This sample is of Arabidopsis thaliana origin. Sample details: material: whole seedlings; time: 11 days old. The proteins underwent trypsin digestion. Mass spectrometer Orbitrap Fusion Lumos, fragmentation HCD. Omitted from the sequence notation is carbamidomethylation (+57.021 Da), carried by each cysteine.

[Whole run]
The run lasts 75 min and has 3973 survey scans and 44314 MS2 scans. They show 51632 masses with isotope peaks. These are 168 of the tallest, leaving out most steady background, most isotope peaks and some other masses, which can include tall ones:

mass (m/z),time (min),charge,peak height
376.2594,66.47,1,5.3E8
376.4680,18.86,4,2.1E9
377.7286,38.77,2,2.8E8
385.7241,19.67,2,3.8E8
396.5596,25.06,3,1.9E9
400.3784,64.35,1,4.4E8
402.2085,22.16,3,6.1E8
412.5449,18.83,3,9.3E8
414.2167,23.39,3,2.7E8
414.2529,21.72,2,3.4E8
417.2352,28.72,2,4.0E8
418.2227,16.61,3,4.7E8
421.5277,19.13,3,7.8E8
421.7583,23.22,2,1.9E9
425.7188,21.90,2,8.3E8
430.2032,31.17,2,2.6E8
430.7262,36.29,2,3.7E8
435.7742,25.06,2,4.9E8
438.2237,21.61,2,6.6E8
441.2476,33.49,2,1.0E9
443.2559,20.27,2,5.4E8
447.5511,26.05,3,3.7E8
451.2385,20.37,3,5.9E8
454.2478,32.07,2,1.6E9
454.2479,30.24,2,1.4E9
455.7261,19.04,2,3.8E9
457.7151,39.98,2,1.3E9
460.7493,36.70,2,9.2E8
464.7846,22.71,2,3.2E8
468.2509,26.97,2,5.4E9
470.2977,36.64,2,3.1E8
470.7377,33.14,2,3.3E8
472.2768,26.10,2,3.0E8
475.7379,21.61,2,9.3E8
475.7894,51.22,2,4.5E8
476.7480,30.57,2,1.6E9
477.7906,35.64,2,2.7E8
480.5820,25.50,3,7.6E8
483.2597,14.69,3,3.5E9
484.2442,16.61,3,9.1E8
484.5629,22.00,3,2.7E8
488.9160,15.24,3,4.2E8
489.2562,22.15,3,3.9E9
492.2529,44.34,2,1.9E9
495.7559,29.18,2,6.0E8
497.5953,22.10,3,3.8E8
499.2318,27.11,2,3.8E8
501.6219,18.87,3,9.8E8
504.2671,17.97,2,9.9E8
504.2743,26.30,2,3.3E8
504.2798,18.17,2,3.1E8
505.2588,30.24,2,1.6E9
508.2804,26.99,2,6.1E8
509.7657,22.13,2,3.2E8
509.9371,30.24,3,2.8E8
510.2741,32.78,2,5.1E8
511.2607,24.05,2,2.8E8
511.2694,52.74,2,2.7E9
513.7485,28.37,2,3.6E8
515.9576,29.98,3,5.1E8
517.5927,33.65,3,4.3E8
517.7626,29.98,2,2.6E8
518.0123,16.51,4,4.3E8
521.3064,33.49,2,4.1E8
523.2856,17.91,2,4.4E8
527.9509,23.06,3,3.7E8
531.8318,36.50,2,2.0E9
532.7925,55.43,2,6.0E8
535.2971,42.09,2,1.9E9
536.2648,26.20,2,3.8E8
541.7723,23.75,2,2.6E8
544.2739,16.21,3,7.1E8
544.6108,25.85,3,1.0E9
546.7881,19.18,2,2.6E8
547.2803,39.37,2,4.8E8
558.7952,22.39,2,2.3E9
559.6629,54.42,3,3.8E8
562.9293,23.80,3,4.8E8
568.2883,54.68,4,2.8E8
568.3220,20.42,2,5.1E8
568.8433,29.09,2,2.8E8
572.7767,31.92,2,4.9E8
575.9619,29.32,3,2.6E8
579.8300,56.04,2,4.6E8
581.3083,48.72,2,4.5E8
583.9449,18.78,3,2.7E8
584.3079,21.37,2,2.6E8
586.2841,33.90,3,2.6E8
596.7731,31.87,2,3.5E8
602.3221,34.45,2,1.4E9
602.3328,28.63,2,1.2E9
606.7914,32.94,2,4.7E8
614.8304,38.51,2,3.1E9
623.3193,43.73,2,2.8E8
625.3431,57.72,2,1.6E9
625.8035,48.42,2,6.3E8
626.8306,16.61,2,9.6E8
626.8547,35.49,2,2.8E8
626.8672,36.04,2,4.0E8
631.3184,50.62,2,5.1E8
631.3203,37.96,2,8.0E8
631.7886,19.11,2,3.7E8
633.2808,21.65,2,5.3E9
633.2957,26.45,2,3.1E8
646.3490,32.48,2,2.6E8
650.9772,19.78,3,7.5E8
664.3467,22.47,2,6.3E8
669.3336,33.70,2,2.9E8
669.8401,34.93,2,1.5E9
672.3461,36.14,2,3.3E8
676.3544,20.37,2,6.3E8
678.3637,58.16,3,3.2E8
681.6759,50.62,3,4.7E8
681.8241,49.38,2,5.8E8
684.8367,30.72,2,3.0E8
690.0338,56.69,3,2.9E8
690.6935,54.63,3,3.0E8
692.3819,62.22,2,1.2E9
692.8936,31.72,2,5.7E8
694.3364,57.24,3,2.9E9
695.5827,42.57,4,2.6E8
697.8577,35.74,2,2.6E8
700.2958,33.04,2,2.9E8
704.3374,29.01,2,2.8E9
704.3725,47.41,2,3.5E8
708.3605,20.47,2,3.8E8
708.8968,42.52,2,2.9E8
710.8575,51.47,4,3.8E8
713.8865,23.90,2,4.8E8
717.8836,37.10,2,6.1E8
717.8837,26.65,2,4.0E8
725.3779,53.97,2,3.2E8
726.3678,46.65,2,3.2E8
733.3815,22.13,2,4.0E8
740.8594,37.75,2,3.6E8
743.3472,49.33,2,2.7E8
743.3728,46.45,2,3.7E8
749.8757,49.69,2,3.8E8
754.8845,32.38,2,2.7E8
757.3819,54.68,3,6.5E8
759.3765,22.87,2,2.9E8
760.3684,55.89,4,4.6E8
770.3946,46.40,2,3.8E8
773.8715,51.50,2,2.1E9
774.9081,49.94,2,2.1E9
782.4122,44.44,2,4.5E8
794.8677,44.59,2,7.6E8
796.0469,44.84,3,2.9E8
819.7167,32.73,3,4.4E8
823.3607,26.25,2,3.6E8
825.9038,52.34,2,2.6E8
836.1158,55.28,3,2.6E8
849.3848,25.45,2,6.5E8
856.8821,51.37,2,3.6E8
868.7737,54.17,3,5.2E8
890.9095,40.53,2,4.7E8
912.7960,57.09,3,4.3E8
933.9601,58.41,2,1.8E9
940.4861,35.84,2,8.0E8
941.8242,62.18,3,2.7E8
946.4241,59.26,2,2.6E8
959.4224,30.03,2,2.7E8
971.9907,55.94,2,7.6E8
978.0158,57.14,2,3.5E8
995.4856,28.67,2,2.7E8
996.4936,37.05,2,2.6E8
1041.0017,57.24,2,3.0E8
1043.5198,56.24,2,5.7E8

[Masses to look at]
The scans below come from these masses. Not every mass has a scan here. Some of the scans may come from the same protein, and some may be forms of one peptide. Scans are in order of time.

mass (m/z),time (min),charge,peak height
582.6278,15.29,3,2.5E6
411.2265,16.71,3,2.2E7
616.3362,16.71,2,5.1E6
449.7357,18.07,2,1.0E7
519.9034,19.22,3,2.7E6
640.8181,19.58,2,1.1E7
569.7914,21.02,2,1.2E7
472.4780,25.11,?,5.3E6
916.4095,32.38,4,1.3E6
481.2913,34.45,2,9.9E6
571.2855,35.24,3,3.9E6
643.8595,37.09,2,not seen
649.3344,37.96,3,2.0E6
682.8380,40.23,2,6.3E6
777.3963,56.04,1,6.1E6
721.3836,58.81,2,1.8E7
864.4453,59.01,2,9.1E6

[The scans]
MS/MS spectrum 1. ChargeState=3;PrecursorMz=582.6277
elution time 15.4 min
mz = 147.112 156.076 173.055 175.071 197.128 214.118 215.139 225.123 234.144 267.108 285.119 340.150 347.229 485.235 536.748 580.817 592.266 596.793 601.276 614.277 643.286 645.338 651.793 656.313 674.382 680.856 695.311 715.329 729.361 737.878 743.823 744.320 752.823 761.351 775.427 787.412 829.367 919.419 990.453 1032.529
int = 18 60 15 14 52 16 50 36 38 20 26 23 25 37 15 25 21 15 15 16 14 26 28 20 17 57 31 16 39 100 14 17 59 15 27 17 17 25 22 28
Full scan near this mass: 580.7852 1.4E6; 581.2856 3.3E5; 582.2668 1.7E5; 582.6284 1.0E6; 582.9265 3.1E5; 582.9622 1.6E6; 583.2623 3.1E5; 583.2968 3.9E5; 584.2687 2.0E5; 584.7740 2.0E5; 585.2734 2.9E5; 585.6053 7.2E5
Possible peptides:
* GDVNAEKEQTNNVLSK [99%]
Interpreted peaks: {"y1": 147.112, "b2": 173.055, "VN internal": 214.118, "y4-NH3++": 215.139, "y2": 234.144, "y3": 347.229, "b10++": 536.748, "y10++": 580.817, "y11++": 645.338, "y6": 674.382, "y12++": 680.856, "y13-NH3++": 729.361, "y13++": 737.878, "y7": 775.427, "y14++": 787.412, "y9": 1032.529}
Further peaks fit a co-eluting peptide: ELDSTEDKNTESIEH/3 at m/z 582.93, with y1 156.076, y2 285.119, y4 485.235, y5 614.277, y6 715.329, y7 829.367

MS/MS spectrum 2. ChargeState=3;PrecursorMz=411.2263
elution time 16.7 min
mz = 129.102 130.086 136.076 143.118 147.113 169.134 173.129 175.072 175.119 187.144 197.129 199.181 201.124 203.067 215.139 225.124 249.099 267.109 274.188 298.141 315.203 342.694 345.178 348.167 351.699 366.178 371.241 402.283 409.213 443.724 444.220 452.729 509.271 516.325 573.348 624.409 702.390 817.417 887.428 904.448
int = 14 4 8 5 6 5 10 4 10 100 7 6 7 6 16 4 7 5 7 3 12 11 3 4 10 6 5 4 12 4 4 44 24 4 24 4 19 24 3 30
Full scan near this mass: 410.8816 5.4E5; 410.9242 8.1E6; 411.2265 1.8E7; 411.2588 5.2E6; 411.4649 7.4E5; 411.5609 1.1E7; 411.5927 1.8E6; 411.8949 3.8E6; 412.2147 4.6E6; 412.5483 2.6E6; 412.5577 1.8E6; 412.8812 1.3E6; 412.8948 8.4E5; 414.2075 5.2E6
Possible peptides:
* TLLSDEGNKVR [99%]
Interpreted peaks: {"LS-CO internal": 173.129, "SD-CO internal": 175.072, "y1": 175.119, "a2": 187.144, "b2-H2O": 197.129, "LS internal": 201.124, "SD internal": 203.067, "b2": 215.139, "y2": 274.188, "y6-H2O++": 342.694, "y6++": 351.699, "y3": 402.283, "y7++": 409.213, "y8-H2O++": 443.724, "y8-NH3++": 444.220, "y8++": 452.729, "y9++": 509.271, "y4": 516.325, "y5": 573.348, "y6": 702.390, "y7": 817.417, "y8-NH3": 887.428, "y8": 904.448}

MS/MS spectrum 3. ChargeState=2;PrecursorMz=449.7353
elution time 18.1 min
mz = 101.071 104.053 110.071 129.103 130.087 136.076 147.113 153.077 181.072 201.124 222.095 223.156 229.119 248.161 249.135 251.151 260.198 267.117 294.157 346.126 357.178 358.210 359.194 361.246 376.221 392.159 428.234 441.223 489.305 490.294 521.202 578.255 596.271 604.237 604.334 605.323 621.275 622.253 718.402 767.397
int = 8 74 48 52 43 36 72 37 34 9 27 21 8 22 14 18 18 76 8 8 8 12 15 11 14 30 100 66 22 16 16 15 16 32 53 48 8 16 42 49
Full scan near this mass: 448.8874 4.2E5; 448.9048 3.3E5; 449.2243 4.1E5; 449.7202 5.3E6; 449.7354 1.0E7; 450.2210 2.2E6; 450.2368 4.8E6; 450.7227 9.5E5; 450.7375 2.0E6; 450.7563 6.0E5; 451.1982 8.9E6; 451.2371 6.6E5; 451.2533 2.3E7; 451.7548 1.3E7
Possible peptides:
* [+43.0058]-HIDETLK [90%]
Interpreted peaks: {"imm H": 110.071, "y1-H2O": 129.103, "y1-NH3": 130.087, "y1": 147.113, "a1": 153.077, "b1": 181.072, "y2": 260.198, "b2": 294.157, "DET internal": 346.126, "y3": 361.246, "parent-NH3++": 441.223, "y4": 490.294, "y6": 718.402}

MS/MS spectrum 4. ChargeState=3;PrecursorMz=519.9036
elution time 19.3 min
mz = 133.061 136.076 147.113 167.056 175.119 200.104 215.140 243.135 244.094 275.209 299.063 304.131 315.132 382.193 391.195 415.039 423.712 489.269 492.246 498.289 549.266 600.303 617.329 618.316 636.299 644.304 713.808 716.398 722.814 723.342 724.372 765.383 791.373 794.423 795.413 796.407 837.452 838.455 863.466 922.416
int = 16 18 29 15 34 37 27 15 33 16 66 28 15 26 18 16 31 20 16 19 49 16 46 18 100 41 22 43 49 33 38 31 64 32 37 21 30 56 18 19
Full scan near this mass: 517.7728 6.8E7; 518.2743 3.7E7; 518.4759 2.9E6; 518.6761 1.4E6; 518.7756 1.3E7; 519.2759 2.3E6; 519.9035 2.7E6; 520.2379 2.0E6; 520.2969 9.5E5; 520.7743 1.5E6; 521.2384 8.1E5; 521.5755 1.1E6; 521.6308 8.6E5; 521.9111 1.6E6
Possible peptides:
* ISDRGDFMSGTTDR [99%]
Interpreted peaks: {"y1": 175.119, "y3": 391.195, "y4": 492.246, "y5": 549.266, "y6": 636.299, "b6": 644.304, "y13-H2O++": 713.808, "y13++": 722.814, "b7": 791.373, "b8": 922.416}
Further peaks fit a co-eluting peptide: SSFVQADGVK/2 at m/z 519.27, with y1 147.113, y5 489.269, y6 617.329, y7 716.398, y8 863.466

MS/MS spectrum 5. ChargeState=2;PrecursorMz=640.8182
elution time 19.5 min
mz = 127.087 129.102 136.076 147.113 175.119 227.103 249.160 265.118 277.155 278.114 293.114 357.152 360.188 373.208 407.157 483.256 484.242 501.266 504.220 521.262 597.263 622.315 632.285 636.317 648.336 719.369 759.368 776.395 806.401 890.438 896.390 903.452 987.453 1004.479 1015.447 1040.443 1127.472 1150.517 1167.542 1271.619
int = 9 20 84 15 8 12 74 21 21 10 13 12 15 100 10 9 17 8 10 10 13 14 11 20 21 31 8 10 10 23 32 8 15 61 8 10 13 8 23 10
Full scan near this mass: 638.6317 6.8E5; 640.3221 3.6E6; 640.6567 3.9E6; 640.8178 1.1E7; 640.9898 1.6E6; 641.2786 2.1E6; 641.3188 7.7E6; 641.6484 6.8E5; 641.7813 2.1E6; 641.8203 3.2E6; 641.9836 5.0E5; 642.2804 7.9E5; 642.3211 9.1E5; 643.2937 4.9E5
Possible peptides:
* IYNNQFQPEK [99%]
Interpreted peaks: {"y1-H2O": 129.102, "imm Y": 136.076, "y1": 147.113, "PE internal": 227.103, "a2": 249.160, "b2": 277.155, "YN internal": 278.114, "NNQ internal": 357.152, "y3": 373.208, "y4-H2O": 483.256, "y4-NH3": 484.242, "y4": 501.266, "NNQF internal": 504.220, "y5": 648.336, "y6-NH3": 759.368, "y6": 776.395, "y7": 890.438, "y8": 1004.479, "y9-NH3": 1150.517, "y9": 1167.542}

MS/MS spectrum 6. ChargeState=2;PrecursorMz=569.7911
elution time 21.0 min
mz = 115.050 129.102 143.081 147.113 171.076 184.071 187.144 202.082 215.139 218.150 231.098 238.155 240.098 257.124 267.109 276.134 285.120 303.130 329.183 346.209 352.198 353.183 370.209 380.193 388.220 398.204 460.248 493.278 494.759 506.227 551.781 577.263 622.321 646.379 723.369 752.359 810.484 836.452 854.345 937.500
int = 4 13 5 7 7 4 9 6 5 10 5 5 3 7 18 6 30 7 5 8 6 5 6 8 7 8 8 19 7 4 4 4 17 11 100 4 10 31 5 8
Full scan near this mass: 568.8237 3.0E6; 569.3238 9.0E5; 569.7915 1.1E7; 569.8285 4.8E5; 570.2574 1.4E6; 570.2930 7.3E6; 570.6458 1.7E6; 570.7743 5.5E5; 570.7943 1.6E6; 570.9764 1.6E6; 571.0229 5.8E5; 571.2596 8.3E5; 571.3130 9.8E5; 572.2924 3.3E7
Possible peptides:
* GGSTITEFQAK [99%]
Interpreted peaks: {"b2": 115.050, "y1-H2O": 129.102, "y1": 147.113, "b3-H2O": 184.071, "TI-CO internal": 187.144, "b3": 202.082, "TI internal": 215.139, "y2": 218.150, "TE internal": 231.098, "FQ internal": 276.134, "b4-H2O": 285.120, "b4": 303.130, "y3-NH3": 329.183, "y3": 346.209, "y6-H2O++": 353.183, "b5-H2O": 398.204, "y8-H2O++": 460.248, "y4": 493.278, "TEFQ internal": 506.227, "y5": 622.321, "y6": 723.369, "y7": 836.452, "y8": 937.500}

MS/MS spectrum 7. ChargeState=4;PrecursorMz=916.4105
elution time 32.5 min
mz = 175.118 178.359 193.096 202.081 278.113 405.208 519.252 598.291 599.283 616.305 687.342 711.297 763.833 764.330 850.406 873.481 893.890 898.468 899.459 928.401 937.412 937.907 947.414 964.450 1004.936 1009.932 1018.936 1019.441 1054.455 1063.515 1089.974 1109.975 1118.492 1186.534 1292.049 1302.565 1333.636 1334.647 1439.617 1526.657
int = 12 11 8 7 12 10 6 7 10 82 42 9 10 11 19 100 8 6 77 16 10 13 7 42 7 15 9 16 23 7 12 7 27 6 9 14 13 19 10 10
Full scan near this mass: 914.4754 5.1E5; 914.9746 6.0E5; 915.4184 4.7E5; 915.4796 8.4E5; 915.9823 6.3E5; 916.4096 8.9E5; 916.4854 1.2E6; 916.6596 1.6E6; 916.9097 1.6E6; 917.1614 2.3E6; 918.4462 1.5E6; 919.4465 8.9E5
Possible peptides:
* LTEDDHYSQNVHSPYSYAAGYNSVNYAPNGSGGK [99%]
Interpreted peaks: {"NS internal": 202.081, "YN internal": 278.113, "y5": 405.208, "y6": 519.252, "y7-H2O": 598.291, "y7-NH3": 599.283, "y7": 616.305, "y8": 687.342, "b6": 711.297, "b13++": 763.833, "b13++ isotope": 764.330, "y9": 850.406, "b15++": 893.890, "b16-H2O++": 928.401, "b16++": 937.412, "b16++ isotope": 937.907, "y10-NH3": 947.414, "y10": 964.450, "b17-H2O++": 1009.932, "b17++": 1018.936, "b17++ isotope": 1019.441, "b18++": 1054.455, "y11": 1063.515, "b19++": 1089.974, "b20-NH3++": 1109.975, "b20++": 1118.492, "b23-NH3++": 1292.049, "b11": 1302.565, "b12": 1439.617, "b13": 1526.657}

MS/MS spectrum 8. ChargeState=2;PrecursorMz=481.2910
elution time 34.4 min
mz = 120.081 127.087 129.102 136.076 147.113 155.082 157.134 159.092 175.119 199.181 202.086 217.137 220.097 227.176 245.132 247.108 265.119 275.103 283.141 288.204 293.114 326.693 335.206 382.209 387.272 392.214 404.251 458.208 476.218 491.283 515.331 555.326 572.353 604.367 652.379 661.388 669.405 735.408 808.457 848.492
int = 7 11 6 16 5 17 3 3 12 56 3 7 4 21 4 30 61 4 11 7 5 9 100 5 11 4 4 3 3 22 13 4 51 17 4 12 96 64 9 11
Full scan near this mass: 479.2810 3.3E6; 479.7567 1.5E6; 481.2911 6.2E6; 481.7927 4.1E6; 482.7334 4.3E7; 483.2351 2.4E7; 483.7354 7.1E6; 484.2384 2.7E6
Possible peptides:
* IIMISGSIK [99%]
Interpreted peaks: {"y1-H2O": 129.102, "y1": 147.113, "a2": 199.181, "b2": 227.176, "y4": 404.251, "y5": 491.283, "y6": 604.367, "y7": 735.408, "y8": 848.492}

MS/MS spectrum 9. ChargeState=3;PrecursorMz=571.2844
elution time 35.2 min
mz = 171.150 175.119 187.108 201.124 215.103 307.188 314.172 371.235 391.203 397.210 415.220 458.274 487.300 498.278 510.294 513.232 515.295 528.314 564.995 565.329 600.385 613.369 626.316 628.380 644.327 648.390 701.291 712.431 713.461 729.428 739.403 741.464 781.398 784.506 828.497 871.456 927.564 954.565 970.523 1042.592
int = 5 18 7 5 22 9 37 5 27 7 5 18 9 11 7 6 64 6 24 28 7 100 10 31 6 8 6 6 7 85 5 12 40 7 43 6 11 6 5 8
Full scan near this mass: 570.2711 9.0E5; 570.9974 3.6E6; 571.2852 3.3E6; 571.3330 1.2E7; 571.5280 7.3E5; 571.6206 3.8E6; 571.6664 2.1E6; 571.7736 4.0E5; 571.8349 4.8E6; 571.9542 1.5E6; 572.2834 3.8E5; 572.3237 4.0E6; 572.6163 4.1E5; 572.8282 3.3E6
Possible peptides:
* QNFDDVLVPADHVSR [60%]
* anything else [40%]
Interpreted peaks: {"y1": 175.119, "y7++": 391.203, "y4": 498.278, "b6-H2O": 701.291, "y7": 781.398}
Further peaks fit a co-eluting peptide: VDVVTLGPSVR/2 at m/z 571.33, with b2 215.103, b3 314.172, y4 458.274, y5 515.295, y6 628.380, y7 729.428, y8 828.497, y9 927.564, y10 1042.592

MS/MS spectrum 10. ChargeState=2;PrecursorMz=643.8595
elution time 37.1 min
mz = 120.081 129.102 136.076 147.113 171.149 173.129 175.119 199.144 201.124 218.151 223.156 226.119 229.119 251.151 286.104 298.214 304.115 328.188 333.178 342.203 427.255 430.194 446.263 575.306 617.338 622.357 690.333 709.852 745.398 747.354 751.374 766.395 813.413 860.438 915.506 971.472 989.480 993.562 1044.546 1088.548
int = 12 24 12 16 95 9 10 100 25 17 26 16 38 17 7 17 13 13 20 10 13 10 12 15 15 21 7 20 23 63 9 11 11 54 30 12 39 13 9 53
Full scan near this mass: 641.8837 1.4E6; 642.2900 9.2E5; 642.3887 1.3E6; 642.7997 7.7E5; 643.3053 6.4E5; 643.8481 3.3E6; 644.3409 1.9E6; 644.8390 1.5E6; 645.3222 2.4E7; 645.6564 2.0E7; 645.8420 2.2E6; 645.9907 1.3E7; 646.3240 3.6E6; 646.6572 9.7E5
Possible peptides: unidentified

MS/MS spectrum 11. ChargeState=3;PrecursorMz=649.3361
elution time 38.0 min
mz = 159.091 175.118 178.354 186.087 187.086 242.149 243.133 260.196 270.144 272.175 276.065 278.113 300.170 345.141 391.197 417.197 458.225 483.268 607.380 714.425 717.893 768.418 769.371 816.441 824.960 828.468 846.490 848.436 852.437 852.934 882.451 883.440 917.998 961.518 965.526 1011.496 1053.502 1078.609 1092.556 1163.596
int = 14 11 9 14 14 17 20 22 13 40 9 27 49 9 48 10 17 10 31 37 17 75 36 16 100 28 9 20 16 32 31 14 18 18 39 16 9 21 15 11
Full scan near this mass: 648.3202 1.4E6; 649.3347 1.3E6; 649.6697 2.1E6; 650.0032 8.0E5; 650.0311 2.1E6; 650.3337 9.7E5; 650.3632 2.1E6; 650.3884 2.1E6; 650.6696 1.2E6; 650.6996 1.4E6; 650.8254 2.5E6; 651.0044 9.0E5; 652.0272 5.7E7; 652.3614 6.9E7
Possible peptides:
* LQGQIDQAMIDLDKTEK [90%]
Interpreted peaks: {"b2": 242.149, "y7": 848.436, "y15++": 852.934, "y8": 961.518, "y9": 1092.556, "y10": 1163.596}
Further peaks fit a co-eluting peptide: LWITNEIIHNPTVNKR/3 at m/z 650.03, with y1 175.118, b2 300.170, y6 714.425, y7 828.468, y8 965.526, y9 1078.609

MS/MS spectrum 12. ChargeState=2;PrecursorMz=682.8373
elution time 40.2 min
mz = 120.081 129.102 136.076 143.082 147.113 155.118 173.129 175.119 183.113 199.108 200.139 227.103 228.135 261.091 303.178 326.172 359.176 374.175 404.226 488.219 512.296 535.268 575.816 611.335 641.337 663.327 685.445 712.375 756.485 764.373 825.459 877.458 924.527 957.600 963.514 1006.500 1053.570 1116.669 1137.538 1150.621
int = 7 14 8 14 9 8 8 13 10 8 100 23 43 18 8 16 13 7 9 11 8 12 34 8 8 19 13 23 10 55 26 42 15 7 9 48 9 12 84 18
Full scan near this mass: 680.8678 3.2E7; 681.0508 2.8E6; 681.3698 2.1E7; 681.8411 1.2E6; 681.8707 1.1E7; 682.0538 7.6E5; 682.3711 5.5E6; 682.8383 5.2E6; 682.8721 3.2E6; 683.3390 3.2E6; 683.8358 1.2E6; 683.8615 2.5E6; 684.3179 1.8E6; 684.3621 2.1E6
Possible peptides:
* NIMEITQMTGAR [99%]
Interpreted peaks: {"y1": 175.119, "a2": 200.139, "b2": 228.135, "ME internal": 261.091, "y3": 303.178, "b3": 359.176, "y7-NH3++": 374.175, "y4": 404.226, "b4": 488.219, "y5": 535.268, "y6": 663.327, "y7": 764.373, "y8": 877.458, "y9": 1006.500, "y10": 1137.538}

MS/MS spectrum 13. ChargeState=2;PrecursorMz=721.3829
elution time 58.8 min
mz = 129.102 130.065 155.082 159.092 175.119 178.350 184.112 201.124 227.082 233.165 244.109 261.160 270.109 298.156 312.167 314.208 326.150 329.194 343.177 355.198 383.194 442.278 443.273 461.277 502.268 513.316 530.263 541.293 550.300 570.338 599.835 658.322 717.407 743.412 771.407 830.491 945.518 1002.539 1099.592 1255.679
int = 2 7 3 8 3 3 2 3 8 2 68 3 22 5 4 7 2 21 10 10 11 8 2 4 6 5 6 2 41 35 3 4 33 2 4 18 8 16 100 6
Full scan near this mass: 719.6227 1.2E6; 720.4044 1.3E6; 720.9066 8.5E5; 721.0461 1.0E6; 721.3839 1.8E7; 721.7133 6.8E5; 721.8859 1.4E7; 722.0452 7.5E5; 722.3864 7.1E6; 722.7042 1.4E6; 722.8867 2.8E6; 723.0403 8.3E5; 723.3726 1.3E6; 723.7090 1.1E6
Possible peptides:
* WGVPGDLFGALPGR [99%]
Interpreted peaks: {"PG internal": 155.082, "imm W": 159.092, "y1": 175.119, "LF-CO internal": 233.165, "b2": 244.109, "LF internal": 261.160, "PGD internal": 270.109, "y3-NH3": 312.167, "y3": 329.194, "b3": 343.177, "PGDL internal": 383.194, "y4": 442.278, "y5": 513.316, "PGDLF internal": 530.263, "y11-H2O++": 541.293, "y11++": 550.300, "y6": 570.338, "y12++": 599.835, "y7": 717.407, "y8": 830.491, "y9": 945.518, "y10": 1002.539, "y11": 1099.592, "y13": 1255.679}

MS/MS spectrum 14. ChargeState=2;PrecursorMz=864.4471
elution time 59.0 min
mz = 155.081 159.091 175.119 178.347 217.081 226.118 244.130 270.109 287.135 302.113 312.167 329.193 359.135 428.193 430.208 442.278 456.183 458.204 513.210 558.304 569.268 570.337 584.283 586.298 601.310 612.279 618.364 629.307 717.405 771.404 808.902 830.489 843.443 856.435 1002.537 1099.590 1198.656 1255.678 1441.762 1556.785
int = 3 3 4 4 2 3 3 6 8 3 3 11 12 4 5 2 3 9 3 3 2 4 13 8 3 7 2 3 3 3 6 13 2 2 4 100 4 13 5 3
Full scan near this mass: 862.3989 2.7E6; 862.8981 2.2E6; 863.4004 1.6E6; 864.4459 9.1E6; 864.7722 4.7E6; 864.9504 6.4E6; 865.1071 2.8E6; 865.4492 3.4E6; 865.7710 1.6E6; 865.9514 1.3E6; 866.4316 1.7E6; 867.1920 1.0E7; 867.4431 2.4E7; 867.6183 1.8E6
Compared with scan 13, this peptide measures about 286.13 Da heavier. Recurring here: that scan's y3, y4, y6, y7, y8, y10, y11 and y13. Shifted by that mass: scan 13's b3 to 629.307 (b5 here).
Possible peptides:
* [+43.0058]-KDWGVPGDLFGALPGR [85%]
* anything else [15%]
Interpreted peaks: {"PG internal": 155.081, "imm W": 159.091, "y1": 175.119, "b2-NH3": 270.109, "b2": 287.135, "DW internal": 302.113, "y3-NH3": 312.167, "y3": 329.193, "DWG internal": 359.135, "y4": 442.278, "DWGV internal": 458.204, "b4-NH3": 513.210, "y6": 570.337, "a5": 601.310, "b5-NH3": 612.279, "b5": 629.307, "y7": 717.405, "y8": 830.489, "y10": 1002.537, "y11": 1099.590, "y12": 1198.656, "y13": 1255.678, "y14": 1441.762, "y15": 1556.785}

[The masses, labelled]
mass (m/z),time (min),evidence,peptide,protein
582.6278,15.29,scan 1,GDVNAEKEQTNNVLSK,At2g37990
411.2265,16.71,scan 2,TLLSDEGNKVR,PRXQ
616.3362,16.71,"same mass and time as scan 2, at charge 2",TLLSDEGNKVR,PRXQ
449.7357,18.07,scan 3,[+43.0058]-HIDETLK,PRXQ
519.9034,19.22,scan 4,ISDRGDFMSGTTDR,BTR1
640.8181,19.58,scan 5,IYNNQFQPEK,PRXQ
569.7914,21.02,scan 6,GGSTITEFQAK,BTR1
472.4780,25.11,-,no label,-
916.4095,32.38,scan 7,LTEDDHYSQNVHSPYSYAAGYNSVNYAPNGSGGK,BTR1
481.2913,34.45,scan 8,IIMISGSIK,BTR1
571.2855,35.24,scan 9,QNFDDVLVPADHVSR (uncertain),"At3g58140, if the peptide is right"
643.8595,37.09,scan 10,no label,-
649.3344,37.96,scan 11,LQGQIDQAMIDLDKTEK,ENO3
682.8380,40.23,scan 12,NIMEITQMTGAR,BTR1
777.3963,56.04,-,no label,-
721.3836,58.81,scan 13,WGVPGDLFGALPGR,PRXQ
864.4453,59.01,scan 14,[+43.0058]-KDWGVPGDLFGALPGR,PRXQ

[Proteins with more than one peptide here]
- Scans 2, 3, 5, 13 and 14: 5 peptides of Peroxiredoxin Q, chloroplastic (PRXQ, Q9LU86). These scans cover residues 155-181 and 195-211 of its 216 residues.
- Scans 4, 6, 7, 8 and 12: 5 peptides of Protein BTR1 (BTR1, Q9LZ82). These scans cover residues 53-63, 84-92, 191-224, 255-266 and 269-282 of its 313 residues.